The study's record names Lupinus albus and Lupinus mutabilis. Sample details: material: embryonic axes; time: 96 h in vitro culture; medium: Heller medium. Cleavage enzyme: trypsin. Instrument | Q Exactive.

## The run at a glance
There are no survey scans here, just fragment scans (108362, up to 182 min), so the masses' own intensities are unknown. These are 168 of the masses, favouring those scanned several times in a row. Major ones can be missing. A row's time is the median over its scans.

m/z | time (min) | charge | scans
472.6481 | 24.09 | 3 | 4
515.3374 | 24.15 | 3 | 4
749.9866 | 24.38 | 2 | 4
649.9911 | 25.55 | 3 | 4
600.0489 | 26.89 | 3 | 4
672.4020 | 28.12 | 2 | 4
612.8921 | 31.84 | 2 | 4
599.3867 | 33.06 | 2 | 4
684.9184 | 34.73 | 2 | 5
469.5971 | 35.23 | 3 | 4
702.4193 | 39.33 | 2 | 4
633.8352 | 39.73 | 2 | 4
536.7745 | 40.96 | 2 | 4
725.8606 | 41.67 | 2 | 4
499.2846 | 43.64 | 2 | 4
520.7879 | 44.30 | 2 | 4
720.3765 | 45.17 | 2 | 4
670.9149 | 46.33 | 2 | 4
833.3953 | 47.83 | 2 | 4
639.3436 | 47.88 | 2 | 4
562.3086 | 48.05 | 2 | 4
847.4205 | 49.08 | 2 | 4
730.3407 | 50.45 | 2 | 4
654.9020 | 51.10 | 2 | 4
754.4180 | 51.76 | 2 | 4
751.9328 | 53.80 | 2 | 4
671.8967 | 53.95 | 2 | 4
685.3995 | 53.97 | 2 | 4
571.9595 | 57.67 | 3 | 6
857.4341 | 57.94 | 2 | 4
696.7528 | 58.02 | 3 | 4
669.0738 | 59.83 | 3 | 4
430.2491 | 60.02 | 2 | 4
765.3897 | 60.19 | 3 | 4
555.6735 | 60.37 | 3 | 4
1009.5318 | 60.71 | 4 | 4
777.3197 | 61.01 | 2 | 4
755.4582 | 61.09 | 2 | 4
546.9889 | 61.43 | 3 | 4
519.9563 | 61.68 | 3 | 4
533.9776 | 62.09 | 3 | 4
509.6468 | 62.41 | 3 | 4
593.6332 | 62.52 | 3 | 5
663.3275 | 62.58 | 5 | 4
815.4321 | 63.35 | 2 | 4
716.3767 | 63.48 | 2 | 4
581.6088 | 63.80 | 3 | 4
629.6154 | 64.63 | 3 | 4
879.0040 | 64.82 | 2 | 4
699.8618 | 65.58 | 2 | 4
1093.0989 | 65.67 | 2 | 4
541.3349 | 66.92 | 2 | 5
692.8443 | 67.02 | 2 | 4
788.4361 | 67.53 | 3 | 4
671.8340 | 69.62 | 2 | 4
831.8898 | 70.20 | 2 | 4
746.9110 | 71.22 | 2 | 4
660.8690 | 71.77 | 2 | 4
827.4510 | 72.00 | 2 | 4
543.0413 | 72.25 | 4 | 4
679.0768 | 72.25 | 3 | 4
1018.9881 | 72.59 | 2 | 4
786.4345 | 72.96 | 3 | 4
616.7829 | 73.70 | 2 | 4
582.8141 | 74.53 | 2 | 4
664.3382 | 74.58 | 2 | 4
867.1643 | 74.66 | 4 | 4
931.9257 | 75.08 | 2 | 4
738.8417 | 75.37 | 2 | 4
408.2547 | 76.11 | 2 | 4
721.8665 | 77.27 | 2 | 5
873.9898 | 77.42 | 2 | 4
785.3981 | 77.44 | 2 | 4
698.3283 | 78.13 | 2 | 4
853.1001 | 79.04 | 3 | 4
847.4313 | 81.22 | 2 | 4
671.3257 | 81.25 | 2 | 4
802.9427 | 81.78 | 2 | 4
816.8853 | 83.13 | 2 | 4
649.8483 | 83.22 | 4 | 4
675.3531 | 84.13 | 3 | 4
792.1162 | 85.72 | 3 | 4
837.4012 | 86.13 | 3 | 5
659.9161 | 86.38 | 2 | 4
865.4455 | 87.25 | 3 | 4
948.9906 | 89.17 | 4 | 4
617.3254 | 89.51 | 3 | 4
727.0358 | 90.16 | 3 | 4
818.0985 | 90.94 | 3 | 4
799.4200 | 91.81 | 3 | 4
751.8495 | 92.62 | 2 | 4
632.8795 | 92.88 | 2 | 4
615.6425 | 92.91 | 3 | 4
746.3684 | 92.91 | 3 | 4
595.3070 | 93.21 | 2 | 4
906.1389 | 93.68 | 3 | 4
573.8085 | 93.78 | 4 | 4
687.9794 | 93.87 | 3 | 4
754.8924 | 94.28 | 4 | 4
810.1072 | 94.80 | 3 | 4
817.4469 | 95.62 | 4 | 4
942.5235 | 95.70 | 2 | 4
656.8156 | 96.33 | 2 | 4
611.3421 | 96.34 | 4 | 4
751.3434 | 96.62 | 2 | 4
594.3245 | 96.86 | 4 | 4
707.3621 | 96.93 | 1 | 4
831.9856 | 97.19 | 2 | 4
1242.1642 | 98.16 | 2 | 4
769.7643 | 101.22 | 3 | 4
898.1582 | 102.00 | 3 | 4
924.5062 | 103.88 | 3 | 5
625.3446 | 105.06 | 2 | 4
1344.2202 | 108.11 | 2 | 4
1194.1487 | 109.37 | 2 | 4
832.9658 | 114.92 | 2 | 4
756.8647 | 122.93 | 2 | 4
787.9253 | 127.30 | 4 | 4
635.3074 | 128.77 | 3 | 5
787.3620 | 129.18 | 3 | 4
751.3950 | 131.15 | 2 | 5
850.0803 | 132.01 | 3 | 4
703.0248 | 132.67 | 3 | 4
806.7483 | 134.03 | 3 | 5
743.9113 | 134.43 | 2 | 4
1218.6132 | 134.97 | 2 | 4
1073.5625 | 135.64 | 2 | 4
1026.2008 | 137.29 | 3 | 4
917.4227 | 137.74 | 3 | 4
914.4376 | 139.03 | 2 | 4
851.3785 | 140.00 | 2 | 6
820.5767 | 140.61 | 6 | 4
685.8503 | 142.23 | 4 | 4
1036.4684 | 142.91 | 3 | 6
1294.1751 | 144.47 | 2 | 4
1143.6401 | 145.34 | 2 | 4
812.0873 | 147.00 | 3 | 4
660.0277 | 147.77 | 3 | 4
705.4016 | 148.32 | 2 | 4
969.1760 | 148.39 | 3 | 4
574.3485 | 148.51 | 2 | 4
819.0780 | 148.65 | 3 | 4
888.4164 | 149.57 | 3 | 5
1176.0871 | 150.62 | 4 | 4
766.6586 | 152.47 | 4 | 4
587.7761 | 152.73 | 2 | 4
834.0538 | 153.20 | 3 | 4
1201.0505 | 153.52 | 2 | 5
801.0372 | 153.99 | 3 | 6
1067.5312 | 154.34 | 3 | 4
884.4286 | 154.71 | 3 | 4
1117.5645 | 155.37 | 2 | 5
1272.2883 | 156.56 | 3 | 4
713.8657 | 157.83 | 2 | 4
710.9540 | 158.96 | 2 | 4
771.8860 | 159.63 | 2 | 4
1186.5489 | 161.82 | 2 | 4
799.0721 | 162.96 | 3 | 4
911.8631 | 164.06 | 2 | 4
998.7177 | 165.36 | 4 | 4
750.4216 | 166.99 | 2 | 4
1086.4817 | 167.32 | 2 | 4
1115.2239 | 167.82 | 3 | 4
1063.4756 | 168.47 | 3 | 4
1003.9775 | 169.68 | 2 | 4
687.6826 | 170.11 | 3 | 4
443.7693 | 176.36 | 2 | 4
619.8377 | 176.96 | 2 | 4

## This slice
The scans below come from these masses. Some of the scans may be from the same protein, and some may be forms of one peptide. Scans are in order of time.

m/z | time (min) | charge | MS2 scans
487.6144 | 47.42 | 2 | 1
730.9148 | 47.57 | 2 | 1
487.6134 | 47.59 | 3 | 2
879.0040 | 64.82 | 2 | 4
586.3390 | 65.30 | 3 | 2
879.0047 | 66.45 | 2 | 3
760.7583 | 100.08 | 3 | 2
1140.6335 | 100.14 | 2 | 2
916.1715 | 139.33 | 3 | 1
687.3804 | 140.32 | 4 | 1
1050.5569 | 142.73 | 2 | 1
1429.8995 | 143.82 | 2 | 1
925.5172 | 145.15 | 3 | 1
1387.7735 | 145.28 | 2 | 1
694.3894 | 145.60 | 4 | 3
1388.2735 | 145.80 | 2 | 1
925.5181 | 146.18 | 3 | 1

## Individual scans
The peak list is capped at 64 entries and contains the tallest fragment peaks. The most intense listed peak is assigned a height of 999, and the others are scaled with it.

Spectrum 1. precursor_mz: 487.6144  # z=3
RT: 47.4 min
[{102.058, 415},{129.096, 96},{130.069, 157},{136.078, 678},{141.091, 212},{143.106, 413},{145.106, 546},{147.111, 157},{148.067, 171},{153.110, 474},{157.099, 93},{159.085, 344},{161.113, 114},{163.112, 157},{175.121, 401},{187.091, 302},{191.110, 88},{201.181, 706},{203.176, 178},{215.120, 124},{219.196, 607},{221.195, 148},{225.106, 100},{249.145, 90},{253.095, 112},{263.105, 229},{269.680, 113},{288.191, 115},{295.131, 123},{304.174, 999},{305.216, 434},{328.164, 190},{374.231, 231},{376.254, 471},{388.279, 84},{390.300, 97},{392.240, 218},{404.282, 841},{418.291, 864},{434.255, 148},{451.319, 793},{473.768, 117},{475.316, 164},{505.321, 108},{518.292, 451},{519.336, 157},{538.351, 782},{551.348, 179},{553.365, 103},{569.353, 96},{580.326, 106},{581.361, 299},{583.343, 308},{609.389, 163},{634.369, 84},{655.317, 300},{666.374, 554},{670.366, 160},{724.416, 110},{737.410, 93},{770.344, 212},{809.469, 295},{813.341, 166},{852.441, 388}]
Ion assignments:
451.32 y1 +K(itraq8)
538.35 y2 +S
269.68 y2^2+
609.39 y3 +A
724.42 y4 +D
404.28 b1 +(itraq8)-V
551.35 b2 +F
666.37 b3 +D
737.41 b4 +A
852.44 b5 +D
Sequences that fit:
- (itraq8)-VFDADASK(itraq8) (confidence 0.90)

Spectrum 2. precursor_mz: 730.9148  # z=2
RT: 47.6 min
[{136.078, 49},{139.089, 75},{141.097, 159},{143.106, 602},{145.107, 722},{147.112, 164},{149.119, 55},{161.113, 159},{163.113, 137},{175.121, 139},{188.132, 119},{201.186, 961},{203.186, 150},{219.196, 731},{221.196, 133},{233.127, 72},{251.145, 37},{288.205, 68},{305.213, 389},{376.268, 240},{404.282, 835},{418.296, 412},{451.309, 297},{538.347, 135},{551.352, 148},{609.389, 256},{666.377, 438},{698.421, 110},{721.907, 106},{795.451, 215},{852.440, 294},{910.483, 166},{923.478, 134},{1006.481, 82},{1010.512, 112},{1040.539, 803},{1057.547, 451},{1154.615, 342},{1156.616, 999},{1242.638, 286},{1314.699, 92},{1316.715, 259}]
Same neutral mass as scan 1, at another charge and at about the same time. Shared peaks include that scan's b1, b2, b3, b5, y2 and y3.
Ion assignments:
538.35 y2 +SK(itraq8)
609.39 y3 +A
795.45 y5 +AD
910.48 y6 +D
1057.55 y7 +F
404.28 b1 +(itraq8)-V
551.35 b2 +F
666.38 b3 +D
852.44 b5 +AD
923.48 b6 +A
1010.51 b7 +S
721.91 precursor-H2O^2+
305.21 tag ion
Sequences that fit:
- (itraq8)-VFDADASK(itraq8) (confidence 0.99)

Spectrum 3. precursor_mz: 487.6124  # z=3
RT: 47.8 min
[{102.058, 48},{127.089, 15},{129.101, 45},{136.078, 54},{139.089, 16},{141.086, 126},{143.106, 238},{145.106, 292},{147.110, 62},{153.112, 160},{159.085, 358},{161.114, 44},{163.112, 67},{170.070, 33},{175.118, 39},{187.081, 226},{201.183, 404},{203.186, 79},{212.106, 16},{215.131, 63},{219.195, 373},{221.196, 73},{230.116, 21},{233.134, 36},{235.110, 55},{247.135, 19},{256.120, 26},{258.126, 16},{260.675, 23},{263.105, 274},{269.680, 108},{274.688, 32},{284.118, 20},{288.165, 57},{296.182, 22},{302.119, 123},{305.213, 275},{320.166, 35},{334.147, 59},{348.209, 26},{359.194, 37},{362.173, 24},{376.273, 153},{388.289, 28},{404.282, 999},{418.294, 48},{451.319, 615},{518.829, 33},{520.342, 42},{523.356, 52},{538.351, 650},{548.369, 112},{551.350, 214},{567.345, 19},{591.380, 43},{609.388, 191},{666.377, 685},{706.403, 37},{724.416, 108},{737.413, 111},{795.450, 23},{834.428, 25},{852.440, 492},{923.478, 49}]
Same neutral mass as scan 2, at another charge and at about the same time. Recurring here: scan 2's b1, b2, b3, b5, b6, y2, y3 and y5.
Ion assignments:
451.32 y1 +K(itraq8)
538.35 y2 +S
269.68 y2^2+
609.39 y3 +A
724.42 y4 +D
795.45 y5 +A
404.28 b1 +(itraq8)-V
551.35 b2 +F
666.38 b3 +D
737.41 b4 +A
852.44 b5 +D
923.48 b6 +A
520.34 y2-H2O
260.68 y2-H2O^2+
591.38 y3-H2O
706.40 y4-H2O
834.43 b5-H2O
523.36 a2
235.11 internal-FD-CO
263.11 internal-FD
305.21 tag ion
Sequences that fit:
- (itraq8)-VFDADASK(itraq8) (confidence 0.99)

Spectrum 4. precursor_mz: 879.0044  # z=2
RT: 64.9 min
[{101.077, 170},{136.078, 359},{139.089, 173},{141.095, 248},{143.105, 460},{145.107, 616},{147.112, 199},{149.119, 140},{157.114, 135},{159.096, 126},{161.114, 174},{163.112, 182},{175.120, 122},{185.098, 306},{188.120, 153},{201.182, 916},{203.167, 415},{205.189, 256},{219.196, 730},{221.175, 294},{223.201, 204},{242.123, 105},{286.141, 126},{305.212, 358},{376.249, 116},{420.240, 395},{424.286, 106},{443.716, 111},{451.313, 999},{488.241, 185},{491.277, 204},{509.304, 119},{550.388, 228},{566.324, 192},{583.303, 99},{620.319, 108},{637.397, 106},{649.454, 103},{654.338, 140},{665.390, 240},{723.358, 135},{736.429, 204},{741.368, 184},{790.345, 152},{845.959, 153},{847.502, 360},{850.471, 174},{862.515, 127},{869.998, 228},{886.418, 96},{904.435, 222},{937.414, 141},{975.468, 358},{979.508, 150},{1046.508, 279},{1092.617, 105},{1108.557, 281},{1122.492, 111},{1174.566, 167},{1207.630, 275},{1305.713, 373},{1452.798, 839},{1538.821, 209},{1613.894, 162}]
Ion assignments:
451.31 y1 +K(itraq8)
550.39 y2 +V
649.45 y3 +V
1092.62 y7
1305.71 y10 +GGV
509.30 b2 +(itraq8)-FG
566.32 b3 +G
665.39 b4 +V
736.43 b5 +A
850.47 b6 +N
979.51 b7 +E
1108.56 b8 +E
1207.63 b9 +V
424.29 a1
637.40 a4
870.00 precursor-H2O^2+
305.21 tag ion
Sequences that fit:
- (itraq8)-FGGVANEEVVK(itraq8) (confidence 0.99)

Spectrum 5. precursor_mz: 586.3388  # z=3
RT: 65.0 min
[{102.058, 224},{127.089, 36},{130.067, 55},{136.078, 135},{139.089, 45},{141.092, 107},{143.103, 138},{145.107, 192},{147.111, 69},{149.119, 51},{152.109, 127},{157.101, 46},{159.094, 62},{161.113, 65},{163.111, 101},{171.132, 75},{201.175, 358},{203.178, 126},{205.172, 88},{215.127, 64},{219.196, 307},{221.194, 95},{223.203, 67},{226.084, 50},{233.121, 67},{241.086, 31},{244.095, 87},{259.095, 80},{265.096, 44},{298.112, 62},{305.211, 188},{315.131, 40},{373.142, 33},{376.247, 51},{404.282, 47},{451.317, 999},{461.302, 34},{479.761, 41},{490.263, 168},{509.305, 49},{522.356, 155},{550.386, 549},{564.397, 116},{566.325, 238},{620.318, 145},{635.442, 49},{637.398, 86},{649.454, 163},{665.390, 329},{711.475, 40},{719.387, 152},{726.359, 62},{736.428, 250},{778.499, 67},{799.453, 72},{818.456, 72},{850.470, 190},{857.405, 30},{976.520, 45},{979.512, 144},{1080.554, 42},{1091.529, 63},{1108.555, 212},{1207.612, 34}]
Same neutral mass as scan 4, at another charge and at about the same time. The peaks in common include that scan's b4, b5, b6, b7, b8, y1, y2 and y3.
Ion assignments:
451.32 y1 +K(itraq8)
550.39 y2 +V
649.45 y3 +V
778.50 y4 +E
509.31 b2 +(itraq8)-FG
566.33 b3 +G
665.39 b4 +V
736.43 b5 +A
850.47 b6 +N
979.51 b7 +E
1108.56 b8 +E
1091.53 b8-NH3
637.40 a4
1080.55 a8
315.13 internal-ANE
305.21 tag ion
Sequences that fit:
- (itraq8)-FGGVANEEVVK(itraq8) (confidence 0.99)

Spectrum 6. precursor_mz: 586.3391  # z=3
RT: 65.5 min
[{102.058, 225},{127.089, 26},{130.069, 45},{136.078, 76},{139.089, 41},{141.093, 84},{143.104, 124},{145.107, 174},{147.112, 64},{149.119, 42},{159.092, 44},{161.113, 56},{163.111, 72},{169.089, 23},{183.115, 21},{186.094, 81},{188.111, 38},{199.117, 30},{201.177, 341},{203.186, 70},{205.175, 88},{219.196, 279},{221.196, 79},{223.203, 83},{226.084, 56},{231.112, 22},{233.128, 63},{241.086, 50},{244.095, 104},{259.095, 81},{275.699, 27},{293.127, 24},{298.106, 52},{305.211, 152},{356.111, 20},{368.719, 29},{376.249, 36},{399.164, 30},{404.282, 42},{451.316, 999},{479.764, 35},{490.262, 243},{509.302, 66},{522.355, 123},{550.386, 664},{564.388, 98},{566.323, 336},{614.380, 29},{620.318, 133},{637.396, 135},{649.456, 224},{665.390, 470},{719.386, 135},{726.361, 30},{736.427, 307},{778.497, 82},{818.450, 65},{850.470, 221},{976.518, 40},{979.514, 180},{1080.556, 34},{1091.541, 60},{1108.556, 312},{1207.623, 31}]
Same precursor as scan 5. Shared peaks include that scan's b5, b6, b7, b8, y1, y2, y3 and y4.
Ion assignments:
451.32 y1 +K(itraq8)
550.39 y2 +V
275.70 y2^2+
649.46 y3 +V
778.50 y4 +E
509.30 b2 +(itraq8)-FG
566.32 b3 +G
665.39 b4 +V
736.43 b5 +A
850.47 b6 +N
979.51 b7 +E
1108.56 b8 +E
1207.62 b9 +V
637.40 a4
1080.56 a8
259.10 internal-EE
305.21 tag ion
Sequences that fit:
- (itraq8)-FGGVANEEVVK(itraq8) (confidence 0.99)

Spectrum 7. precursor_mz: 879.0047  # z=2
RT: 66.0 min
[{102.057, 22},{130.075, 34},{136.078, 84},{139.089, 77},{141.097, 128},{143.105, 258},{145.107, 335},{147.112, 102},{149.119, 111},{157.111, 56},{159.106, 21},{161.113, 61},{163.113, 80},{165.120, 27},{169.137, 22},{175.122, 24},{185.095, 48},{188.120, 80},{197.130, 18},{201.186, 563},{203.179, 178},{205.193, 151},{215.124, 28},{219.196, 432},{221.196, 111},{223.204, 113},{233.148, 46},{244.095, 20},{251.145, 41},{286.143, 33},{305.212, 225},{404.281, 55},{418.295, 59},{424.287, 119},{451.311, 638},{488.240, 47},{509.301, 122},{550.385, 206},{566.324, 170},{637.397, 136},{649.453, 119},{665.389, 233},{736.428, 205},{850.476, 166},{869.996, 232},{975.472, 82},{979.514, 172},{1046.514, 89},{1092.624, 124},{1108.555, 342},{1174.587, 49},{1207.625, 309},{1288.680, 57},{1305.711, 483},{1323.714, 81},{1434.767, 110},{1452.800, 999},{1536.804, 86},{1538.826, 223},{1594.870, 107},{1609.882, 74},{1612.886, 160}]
The same neutral mass as scan 5, at another charge. Recurring here: scan 5's b3, b4, b5, b6, b7, b8, y2 and y3.
Ion assignments:
550.39 y2 +VK(itraq8)
649.45 y3 +V
1092.62 y7
509.30 b2 +(itraq8)-FG
566.32 b3 +G
665.39 b4 +V
736.43 b5 +A
850.48 b6 +N
979.51 b7 +E
1108.56 b8 +E
1207.63 b9 +V
1288.68 b10-H2O
424.29 a1
637.40 a4
870.00 precursor-H2O^2+
305.21 tag ion
Sequences that fit:
- (itraq8)-FGGVANEEVVK(itraq8) (confidence 0.99)

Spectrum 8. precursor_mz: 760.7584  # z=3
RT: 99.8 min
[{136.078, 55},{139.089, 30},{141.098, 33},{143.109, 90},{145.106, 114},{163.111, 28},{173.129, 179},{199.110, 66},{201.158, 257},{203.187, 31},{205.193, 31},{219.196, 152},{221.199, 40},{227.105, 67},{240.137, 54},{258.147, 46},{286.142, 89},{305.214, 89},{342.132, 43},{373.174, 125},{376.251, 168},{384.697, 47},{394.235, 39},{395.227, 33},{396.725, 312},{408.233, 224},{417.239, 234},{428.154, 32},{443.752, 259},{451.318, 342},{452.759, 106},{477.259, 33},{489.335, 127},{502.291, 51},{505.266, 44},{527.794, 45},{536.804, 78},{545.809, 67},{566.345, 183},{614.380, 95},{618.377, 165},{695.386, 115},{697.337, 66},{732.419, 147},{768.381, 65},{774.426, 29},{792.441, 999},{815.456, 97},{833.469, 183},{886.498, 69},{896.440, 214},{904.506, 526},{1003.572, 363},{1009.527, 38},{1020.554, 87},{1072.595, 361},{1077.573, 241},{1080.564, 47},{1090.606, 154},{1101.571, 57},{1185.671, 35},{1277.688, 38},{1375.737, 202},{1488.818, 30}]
Ion assignments:
451.32 y1 +K(itraq8)
566.35 y2 +D
695.39 y3 +E
792.44 y4 +P
396.73 y4^2+
1020.55 y6 +DL
1077.57 y7 +G
1277.69 y9 +SI
376.25 b1 +(itraq8)-A
489.34 b2 +L
618.38 b3 +E
732.42 b4 +N
833.47 b5 +T
904.51 b6 +A
1003.57 b7 +V
1090.61 b8 +S
1375.74 b11 +IGD
1488.82 b12 +L
774.43 y4-H2O
815.46 b5-H2O
886.50 b6-H2O
1072.60 b8-H2O
1185.67 b9-H2O
258.15 internal-AVS
286.14 internal-IGD
342.13 internal-PED
373.17 internal-SIGD
305.21 tag ion
Sequences that fit:
- (itraq8)-ALENTAVSIGDLPEDK(itraq8) (confidence 0.75)

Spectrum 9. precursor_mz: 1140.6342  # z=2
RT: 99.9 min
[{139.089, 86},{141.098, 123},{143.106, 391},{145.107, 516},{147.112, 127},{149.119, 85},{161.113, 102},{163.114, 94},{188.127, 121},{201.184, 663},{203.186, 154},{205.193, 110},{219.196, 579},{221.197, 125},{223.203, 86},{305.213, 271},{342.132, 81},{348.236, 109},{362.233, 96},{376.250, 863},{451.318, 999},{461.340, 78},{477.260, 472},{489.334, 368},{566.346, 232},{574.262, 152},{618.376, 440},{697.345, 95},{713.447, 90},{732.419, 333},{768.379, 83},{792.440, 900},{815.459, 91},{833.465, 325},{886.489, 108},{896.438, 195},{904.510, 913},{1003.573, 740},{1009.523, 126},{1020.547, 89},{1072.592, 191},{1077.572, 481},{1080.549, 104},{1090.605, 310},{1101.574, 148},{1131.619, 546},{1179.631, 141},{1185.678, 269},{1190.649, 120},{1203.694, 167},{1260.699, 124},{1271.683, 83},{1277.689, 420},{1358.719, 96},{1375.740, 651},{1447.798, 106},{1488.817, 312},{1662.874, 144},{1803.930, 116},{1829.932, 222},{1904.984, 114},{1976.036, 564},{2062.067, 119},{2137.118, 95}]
Ion assignments:
451.32 y1 +K(itraq8)
566.35 y2 +D
792.44 y4 +PE
1020.55 y6 +DL
1077.57 y7 +G
1190.65 y8 +I
1277.69 y9 +S
1447.80 y11 +AV
1662.87 y13 +NT
376.25 b1 +(itraq8)-A
489.33 b2 +L
618.38 b3 +E
732.42 b4 +N
833.47 b5 +T
904.51 b6 +A
1003.57 b7 +V
1090.61 b8 +S
1203.69 b9 +I
1260.70 b10 +G
1375.74 b11 +D
1488.82 b12 +L
1829.93 b15 +PED
815.46 b5-H2O
886.49 b6-H2O
1072.59 b8-H2O
1185.68 b9-H2O
1358.72 b11-NH3
461.34 a2
1131.62 precursor-H2O^2+
305.21 tag ion
Sequences that fit:
- (itraq8)-ALENTAVSIGDLPEDK(itraq8) (confidence 0.75)

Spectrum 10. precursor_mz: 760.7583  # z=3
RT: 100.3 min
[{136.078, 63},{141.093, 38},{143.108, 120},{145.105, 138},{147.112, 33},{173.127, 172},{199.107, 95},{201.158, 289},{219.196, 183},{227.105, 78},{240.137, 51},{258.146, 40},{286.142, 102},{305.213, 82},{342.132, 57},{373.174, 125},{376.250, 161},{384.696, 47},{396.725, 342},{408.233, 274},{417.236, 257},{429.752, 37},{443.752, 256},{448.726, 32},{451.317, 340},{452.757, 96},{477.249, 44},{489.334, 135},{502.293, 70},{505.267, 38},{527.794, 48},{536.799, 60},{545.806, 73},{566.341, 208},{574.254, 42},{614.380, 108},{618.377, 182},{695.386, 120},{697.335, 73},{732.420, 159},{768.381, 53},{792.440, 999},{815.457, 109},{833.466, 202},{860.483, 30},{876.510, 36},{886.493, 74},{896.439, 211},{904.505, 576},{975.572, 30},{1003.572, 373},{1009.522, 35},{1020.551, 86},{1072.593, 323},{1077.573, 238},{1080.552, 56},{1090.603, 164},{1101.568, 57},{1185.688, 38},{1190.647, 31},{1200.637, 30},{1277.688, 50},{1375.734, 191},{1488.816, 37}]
Ion assignments:
451.32 y1 +K(itraq8)
566.34 y2 +D
695.39 y3 +E
792.44 y4 +P
396.73 y4^2+
1020.55 y6 +DL
1077.57 y7 +G
1190.65 y8 +I
1277.69 y9 +S
376.25 b1 +(itraq8)-A
489.33 b2 +L
618.38 b3 +E
732.42 b4 +N
833.47 b5 +T
904.51 b6 +A
1003.57 b7 +V
1090.60 b8 +S
1375.73 b11 +IGD
1488.82 b12 +L
815.46 b5-H2O
886.49 b6-H2O
1072.59 b8-H2O
1185.69 b9-H2O
876.51 a6
975.57 a7
258.15 internal-AVS
286.14 internal-IGD
342.13 internal-PED
373.17 internal-SIGD
305.21 tag ion
Sequences that fit:
- (itraq8)-ALENTAVSIGDLPEDK(itraq8) (confidence 0.75)

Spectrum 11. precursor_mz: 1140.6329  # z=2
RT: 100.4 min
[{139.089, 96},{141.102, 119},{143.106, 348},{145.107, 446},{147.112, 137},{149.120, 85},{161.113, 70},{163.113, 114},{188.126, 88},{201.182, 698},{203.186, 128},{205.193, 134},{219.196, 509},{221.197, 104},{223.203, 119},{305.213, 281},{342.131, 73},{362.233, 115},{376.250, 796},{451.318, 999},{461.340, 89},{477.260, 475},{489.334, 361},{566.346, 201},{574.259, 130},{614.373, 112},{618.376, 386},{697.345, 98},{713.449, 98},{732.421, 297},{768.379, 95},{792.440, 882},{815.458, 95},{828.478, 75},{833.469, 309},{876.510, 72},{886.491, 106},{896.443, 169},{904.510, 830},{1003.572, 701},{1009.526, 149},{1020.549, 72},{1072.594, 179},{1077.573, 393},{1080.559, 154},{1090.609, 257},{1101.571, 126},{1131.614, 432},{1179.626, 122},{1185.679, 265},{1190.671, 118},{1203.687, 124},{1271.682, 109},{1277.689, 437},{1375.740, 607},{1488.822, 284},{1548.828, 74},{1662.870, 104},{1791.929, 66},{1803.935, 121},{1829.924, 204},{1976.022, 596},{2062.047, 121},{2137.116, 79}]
Ion assignments:
451.32 y1 +K(itraq8)
566.35 y2 +D
792.44 y4 +PE
1020.55 y6 +DL
1077.57 y7 +G
1277.69 y9 +SI
1791.93 y14
376.25 b1 +(itraq8)-A
489.33 b2 +L
618.38 b3 +E
732.42 b4 +N
833.47 b5 +T
904.51 b6 +A
1003.57 b7 +V
1090.61 b8 +S
1203.69 b9 +I
1375.74 b11 +GD
1488.82 b12 +L
815.46 b5-H2O
886.49 b6-H2O
1072.59 b8-H2O
1185.68 b9-H2O
461.34 a2
876.51 a6
342.13 internal-PED
305.21 tag ion
Sequences that fit:
- (itraq8)-ALENTAVSIGDLPEDK(itraq8) (confidence 0.75)

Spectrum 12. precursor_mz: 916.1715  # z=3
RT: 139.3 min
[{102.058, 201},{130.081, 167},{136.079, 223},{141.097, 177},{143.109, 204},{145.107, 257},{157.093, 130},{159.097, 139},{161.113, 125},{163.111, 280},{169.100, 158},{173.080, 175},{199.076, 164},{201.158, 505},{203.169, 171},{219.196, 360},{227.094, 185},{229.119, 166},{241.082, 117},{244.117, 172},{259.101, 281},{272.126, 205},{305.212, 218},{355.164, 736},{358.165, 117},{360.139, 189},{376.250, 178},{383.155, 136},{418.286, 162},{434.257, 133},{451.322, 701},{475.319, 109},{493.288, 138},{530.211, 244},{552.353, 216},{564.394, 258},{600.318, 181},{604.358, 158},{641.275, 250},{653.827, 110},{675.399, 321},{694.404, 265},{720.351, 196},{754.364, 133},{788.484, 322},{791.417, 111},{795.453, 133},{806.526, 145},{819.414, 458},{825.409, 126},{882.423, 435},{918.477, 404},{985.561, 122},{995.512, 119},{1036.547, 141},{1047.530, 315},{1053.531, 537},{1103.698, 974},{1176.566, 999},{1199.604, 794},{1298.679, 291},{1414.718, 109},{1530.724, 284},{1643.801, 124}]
Ion assignments:
451.32 y1 +K(itraq8)
564.39 y2 +L
806.53 y4 +LE
1103.70 y7 +PSL
552.35 y7^2+
434.26 b1 +(itraq8)-E
720.35 b4 +GDN
819.41 b5 +V
918.48 b6 +V
1047.53 b7 +E
1176.57 b8 +E
1530.72 b12
1643.80 b13 +I
791.42 a5
355.16 internal-PAAD
305.21 tag ion
Sequences that fit:
- (itraq8)-EGDNVVEEPAADIPSLLELK(itraq8) (confidence 0.99)

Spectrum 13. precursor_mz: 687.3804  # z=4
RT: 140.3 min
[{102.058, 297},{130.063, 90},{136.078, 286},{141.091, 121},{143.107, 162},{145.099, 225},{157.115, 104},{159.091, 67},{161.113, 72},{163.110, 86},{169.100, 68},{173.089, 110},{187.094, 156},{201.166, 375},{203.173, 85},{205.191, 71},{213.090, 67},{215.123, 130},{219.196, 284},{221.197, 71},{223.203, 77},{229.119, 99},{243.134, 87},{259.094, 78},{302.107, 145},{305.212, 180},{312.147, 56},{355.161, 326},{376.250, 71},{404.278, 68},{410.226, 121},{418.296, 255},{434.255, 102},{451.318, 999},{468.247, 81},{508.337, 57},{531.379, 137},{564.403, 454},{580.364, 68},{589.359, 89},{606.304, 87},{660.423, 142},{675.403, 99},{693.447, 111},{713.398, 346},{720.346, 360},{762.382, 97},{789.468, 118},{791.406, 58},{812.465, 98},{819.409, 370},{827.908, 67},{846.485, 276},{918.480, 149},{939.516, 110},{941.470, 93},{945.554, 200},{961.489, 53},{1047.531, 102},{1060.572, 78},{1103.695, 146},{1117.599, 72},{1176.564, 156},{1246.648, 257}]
Same neutral mass as scan 12, at another charge. Shared peaks include that scan's b4, b5, b6, b7, b8, y1, y2 and y7.
Ion assignments:
451.32 y1 +K(itraq8)
564.40 y2 +L
693.45 y3 +E
1103.70 y7
434.26 b1 +(itraq8)-E
606.30 b3 +GD
720.35 b4 +N
819.41 b5 +V
918.48 b6 +V
1047.53 b7 +E
1176.56 b8 +E
355.16 internal-PAAD
468.25 internal-PAADI
305.21 tag ion
Sequences that fit:
- (itraq8)-EGDNVVEEPAADIPSLLELK(itraq8) (confidence 0.99)

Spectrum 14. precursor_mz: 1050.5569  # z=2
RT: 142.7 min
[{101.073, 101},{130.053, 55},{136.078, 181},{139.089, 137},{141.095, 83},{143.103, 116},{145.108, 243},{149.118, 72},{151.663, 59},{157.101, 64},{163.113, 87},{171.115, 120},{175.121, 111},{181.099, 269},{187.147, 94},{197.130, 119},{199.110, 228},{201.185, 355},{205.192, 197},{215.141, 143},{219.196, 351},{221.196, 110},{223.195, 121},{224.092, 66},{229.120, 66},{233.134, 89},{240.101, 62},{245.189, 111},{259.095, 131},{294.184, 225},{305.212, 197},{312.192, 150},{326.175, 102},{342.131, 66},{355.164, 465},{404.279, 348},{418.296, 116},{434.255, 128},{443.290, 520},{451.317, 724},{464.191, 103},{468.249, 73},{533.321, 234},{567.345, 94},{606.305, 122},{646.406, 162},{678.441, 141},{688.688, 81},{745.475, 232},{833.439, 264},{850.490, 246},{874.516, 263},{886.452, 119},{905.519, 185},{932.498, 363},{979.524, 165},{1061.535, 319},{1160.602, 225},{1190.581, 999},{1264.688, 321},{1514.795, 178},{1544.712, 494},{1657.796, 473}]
Ion assignments:
245.19 y2 +LL
443.29 y4 +PT
434.26 b1 +(itraq8)-E
606.31 b3 +GD
833.44 b5 +NI
932.50 b6 +V
1061.54 b7 +E
1190.58 b8 +E
1544.71 b12
1657.80 b13 +I
312.19 internal-IPT
355.16 internal-PAAD
305.21 tag ion
Sequences that fit:
- (itraq8)-EGDNIVEEPAADIPTLL (confidence 0.99)

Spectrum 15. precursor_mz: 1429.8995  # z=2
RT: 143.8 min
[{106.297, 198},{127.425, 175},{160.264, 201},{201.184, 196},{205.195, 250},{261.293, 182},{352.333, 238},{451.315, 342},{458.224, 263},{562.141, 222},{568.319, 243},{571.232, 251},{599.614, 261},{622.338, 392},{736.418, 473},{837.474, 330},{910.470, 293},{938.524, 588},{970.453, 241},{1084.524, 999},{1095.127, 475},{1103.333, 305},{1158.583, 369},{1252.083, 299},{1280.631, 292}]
Ion assignments: -
Sequences that fit: no reliable match

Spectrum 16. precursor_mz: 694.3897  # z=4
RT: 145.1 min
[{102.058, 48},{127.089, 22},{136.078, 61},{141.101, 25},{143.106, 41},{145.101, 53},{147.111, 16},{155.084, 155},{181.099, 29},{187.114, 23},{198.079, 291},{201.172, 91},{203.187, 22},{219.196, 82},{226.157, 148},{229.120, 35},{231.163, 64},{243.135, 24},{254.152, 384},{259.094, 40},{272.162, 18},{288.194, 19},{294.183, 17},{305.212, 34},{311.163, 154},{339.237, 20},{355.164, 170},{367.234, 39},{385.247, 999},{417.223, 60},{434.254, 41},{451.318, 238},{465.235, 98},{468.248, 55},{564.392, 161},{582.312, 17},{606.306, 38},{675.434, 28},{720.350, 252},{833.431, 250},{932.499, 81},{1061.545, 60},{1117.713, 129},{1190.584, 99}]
Compared with scan 14, this peptide measures about 674.43 Da heavier. Recurring here: that scan's b1, b3, b5, b6, b7 and b8. Shifted by that mass: that scan's y4 to 1117.71 (y7 here).
Ion assignments:
451.32 y1 +K(itraq8)
1117.71 y7
434.25 b1 +(itraq8)-E
606.31 b3 +GD
720.35 b4 +N
833.43 b5 +I
932.50 b6 +V
1061.55 b7 +E
1190.58 b8 +E
675.43 y3-H2O
355.16 internal-PAAD
468.25 internal-PAADI
305.21 tag ion
Sequences that fit:
- (itraq8)-EGDNIVEEPAADIPTLLELK(itraq8) (confidence 0.99)

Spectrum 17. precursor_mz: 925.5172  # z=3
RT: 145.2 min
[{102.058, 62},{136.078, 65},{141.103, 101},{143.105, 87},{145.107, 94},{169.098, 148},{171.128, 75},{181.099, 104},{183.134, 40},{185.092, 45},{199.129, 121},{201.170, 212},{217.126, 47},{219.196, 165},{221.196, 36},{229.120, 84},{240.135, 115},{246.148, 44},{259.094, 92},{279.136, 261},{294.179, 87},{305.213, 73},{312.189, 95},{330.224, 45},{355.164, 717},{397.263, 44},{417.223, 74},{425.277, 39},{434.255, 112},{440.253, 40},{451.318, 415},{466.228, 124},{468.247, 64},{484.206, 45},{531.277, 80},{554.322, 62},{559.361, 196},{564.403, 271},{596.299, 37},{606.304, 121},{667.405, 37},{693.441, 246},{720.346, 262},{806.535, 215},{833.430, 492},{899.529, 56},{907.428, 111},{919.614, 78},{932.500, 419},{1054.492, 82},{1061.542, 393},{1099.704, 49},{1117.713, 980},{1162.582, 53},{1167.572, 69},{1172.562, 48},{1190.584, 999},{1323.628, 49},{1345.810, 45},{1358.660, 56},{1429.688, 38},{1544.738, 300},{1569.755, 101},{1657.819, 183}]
Same neutral mass as scan 16, in a different charge state and at about the same time. Shared peaks include scan 16's b3, b4, b5, b6, b7, b8, y1 and y7.
Ion assignments:
451.32 y1 +K(itraq8)
564.40 y2 +L
693.44 y3 +E
806.54 y4 +L
919.61 y5 +L
1117.71 y7 +PT
559.36 y7^2+
434.26 b1 +(itraq8)-E
606.30 b3 +GD
720.35 b4 +N
833.43 b5 +I
932.50 b6 +V
1061.54 b7 +E
1190.58 b8 +E
1544.74 b12
1657.82 b13 +I
1099.70 y7-H2O
1162.58 a8
141.10 internal-PA-CO
169.10 internal-PA
229.12 internal-VE
240.14 internal-PAA
259.09 internal-EE
355.16 internal-PAAD
425.28 internal-IPTL
468.25 internal-PAADI
554.32 internal-PTLLE
667.41 internal-PTLLEL
305.21 tag ion
Sequences that fit:
- (itraq8)-EGDNIVEEPAADIPTLLELK(itraq8) (confidence 0.99)

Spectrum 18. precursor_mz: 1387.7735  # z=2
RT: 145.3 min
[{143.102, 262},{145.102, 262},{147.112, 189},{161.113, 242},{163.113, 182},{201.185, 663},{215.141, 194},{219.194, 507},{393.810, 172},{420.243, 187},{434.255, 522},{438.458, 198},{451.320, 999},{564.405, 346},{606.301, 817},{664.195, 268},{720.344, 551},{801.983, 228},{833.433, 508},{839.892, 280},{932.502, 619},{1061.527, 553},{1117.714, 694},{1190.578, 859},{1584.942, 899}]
Same neutral mass as scan 17, in a different charge state and at about the same time. Recurring here: that scan's b4, b5, b6, b7, b8, y1, y2 and y7.
Ion assignments:
451.32 y1 +K(itraq8)
564.41 y2 +L
1117.71 y7
1584.94 y12
434.26 b1 +(itraq8)-E
606.30 b3 +GD
720.34 b4 +N
833.43 b5 +I
932.50 b6 +V
1061.53 b7 +E
1190.58 b8 +E
215.14 internal-TL
Sequences that fit:
- (itraq8)-EGDNIVEEPAADIPTLLELK(itraq8) (confidence 0.99)

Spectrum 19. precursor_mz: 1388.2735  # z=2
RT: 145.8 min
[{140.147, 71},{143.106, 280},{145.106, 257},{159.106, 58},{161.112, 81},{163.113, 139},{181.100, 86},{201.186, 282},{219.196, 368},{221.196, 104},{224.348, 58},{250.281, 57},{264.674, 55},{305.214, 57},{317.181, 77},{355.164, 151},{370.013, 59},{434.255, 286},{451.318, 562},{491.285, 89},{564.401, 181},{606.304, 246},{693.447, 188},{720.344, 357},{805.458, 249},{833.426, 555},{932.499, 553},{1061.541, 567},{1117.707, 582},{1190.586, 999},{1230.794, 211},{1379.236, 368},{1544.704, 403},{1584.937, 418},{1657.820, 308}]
Ion assignments:
451.32 y1 +K(itraq8)
564.40 y2 +L
693.45 y3 +E
1117.71 y7
1230.79 y8 +I
1584.94 y12
434.26 b1 +(itraq8)-E
606.30 b3 +GD
720.34 b4 +N
833.43 b5 +I
932.50 b6 +V
1061.54 b7 +E
1190.59 b8 +E
1657.82 b13
1379.24 precursor-NH3^2+
355.16 internal-PAAD
305.21 tag ion
Sequences that fit:
- (itraq8)-EGDNIVEEPAADIPTLLELK(itraq8) picked at isotope +1 (confidence 0.99)

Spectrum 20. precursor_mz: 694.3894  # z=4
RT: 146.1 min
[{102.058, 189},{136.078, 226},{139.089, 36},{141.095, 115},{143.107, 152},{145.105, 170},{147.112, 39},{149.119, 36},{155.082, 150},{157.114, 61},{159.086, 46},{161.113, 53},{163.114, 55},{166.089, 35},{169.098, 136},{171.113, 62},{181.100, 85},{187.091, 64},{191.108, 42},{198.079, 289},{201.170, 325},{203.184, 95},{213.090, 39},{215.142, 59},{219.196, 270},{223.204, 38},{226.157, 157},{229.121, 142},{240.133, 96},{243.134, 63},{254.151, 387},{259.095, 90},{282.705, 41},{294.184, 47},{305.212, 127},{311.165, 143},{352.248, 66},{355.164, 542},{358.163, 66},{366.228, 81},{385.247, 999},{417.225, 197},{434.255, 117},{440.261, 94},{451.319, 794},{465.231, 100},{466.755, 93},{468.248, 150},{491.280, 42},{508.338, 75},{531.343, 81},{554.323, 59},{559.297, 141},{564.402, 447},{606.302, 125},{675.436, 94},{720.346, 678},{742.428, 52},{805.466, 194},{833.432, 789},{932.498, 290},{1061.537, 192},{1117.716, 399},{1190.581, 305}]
The same precursor as scan 16. The peaks in common include that scan's b3, b4, b5, b6, b7, b8, y1 and y7.
Ion assignments:
451.32 y1 +K(itraq8)
564.40 y2 +L
282.71 y2^2+
1117.72 y7
434.26 b1 +(itraq8)-E
491.28 b2 +G
606.30 b3 +D
720.35 b4 +N
833.43 b5 +I
932.50 b6 +V
1061.54 b7 +E
1190.58 b8 +E
675.44 y3-H2O
240.13 internal-PAA
355.16 internal-PAAD
358.16 internal-VEE
468.25 internal-PAADI
305.21 tag ion
Sequences that fit:
- (itraq8)-EGDNIVEEPAADIPTLLELK(itraq8) (confidence 0.99)

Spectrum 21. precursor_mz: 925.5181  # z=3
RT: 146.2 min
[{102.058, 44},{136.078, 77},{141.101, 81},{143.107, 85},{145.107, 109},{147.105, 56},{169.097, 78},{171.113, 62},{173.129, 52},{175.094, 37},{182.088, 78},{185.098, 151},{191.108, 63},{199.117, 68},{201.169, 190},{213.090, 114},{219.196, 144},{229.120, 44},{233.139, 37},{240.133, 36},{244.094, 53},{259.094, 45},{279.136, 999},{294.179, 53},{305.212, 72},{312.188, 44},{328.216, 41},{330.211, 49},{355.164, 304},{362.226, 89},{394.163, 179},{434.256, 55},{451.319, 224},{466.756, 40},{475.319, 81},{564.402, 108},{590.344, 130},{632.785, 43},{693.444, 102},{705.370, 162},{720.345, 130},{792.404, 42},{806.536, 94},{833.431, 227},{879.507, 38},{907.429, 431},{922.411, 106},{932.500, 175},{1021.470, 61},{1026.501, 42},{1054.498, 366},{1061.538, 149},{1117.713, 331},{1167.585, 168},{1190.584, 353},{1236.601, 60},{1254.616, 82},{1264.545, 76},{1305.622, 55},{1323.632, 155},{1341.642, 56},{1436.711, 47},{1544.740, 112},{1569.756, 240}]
Same neutral mass as scan 18, in a different charge state. Shared peaks include scan 18's b4, b5, b6, b7, b8, y1, y2 and y7.
Ion assignments:
451.32 y1 +K(itraq8)
564.40 y2 +L
693.44 y3 +E
806.54 y4 +L
1117.71 y7 +PTL
434.26 b1 +(itraq8)-E
720.35 b4 +GDN
833.43 b5 +I
932.50 b6 +V
1061.54 b7 +E
1190.58 b8 +E
1544.74 b12
1341.64 b10-NH3
240.13 internal-PAA
355.16 internal-PAAD
305.21 tag ion
Sequences that fit:
- (itraq8)-EGDNIVEEPAADIPTLLELK(itraq8) (confidence 0.99)

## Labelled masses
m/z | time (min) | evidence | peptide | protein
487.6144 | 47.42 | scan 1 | (itraq8)-VFDADASK(itraq8) | PCI domain-containing protein (A0AAV1XTL9)
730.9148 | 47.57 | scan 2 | (itraq8)-VFDADASK(itraq8) | PCI domain-containing protein (A0AAV1XTL9)
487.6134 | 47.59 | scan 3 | (itraq8)-VFDADASK(itraq8) | PCI domain-containing protein (A0AAV1XTL9)
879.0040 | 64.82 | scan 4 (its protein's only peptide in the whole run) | (itraq8)-FGGVANEEVVK(itraq8) | SOUL heme-binding protein (A0AAV1WAR6) (rests on one peptide)
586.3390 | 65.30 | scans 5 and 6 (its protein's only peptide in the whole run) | (itraq8)-FGGVANEEVVK(itraq8) | SOUL heme-binding protein (A0AAV1WAR6) (rests on one peptide)
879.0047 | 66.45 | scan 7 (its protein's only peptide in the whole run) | (itraq8)-FGGVANEEVVK(itraq8) | SOUL heme-binding protein (A0AAV1WAR6) (rests on one peptide)
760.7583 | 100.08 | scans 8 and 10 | (itraq8)-ALENTAVSIGDLPEDK(itraq8) (uncertain) | -
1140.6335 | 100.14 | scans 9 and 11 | (itraq8)-ALENTAVSIGDLPEDK(itraq8) (uncertain) | -
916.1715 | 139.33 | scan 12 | (itraq8)-EGDNVVEEPAADIPSLLELK(itraq8) | a variant or close relative of PCI domain-containing protein (A0AAV1XTL9)
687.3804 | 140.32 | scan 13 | (itraq8)-EGDNVVEEPAADIPSLLELK(itraq8) | a variant or close relative of PCI domain-containing protein (A0AAV1XTL9)
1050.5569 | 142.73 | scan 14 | (itraq8)-EGDNIVEEPAADIPTLL | PCI domain-containing protein (A0AAV1XTL9)
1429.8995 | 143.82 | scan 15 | unassigned | -
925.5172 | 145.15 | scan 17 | (itraq8)-EGDNIVEEPAADIPTLLELK(itraq8) | PCI domain-containing protein (A0AAV1XTL9)
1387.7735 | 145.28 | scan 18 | (itraq8)-EGDNIVEEPAADIPTLLELK(itraq8) | PCI domain-containing protein (A0AAV1XTL9)
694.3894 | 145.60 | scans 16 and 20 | (itraq8)-EGDNIVEEPAADIPTLLELK(itraq8) | PCI domain-containing protein (A0AAV1XTL9)
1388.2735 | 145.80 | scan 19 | (itraq8)-EGDNIVEEPAADIPTLLELK(itraq8) picked at isotope +1 | PCI domain-containing protein (A0AAV1XTL9)
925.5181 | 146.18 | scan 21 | (itraq8)-EGDNIVEEPAADIPTLLELK(itraq8) | PCI domain-containing protein (A0AAV1XTL9)

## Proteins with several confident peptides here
- Scans 1, 2, 3, 12, 13, 14, 16, 17, 18, 19, 20 and 21: 4 peptides of PCI domain-containing protein (LLUT_LOCUS26231, A0AAV1XTL9, Lupinus luteus) or of its close relatives.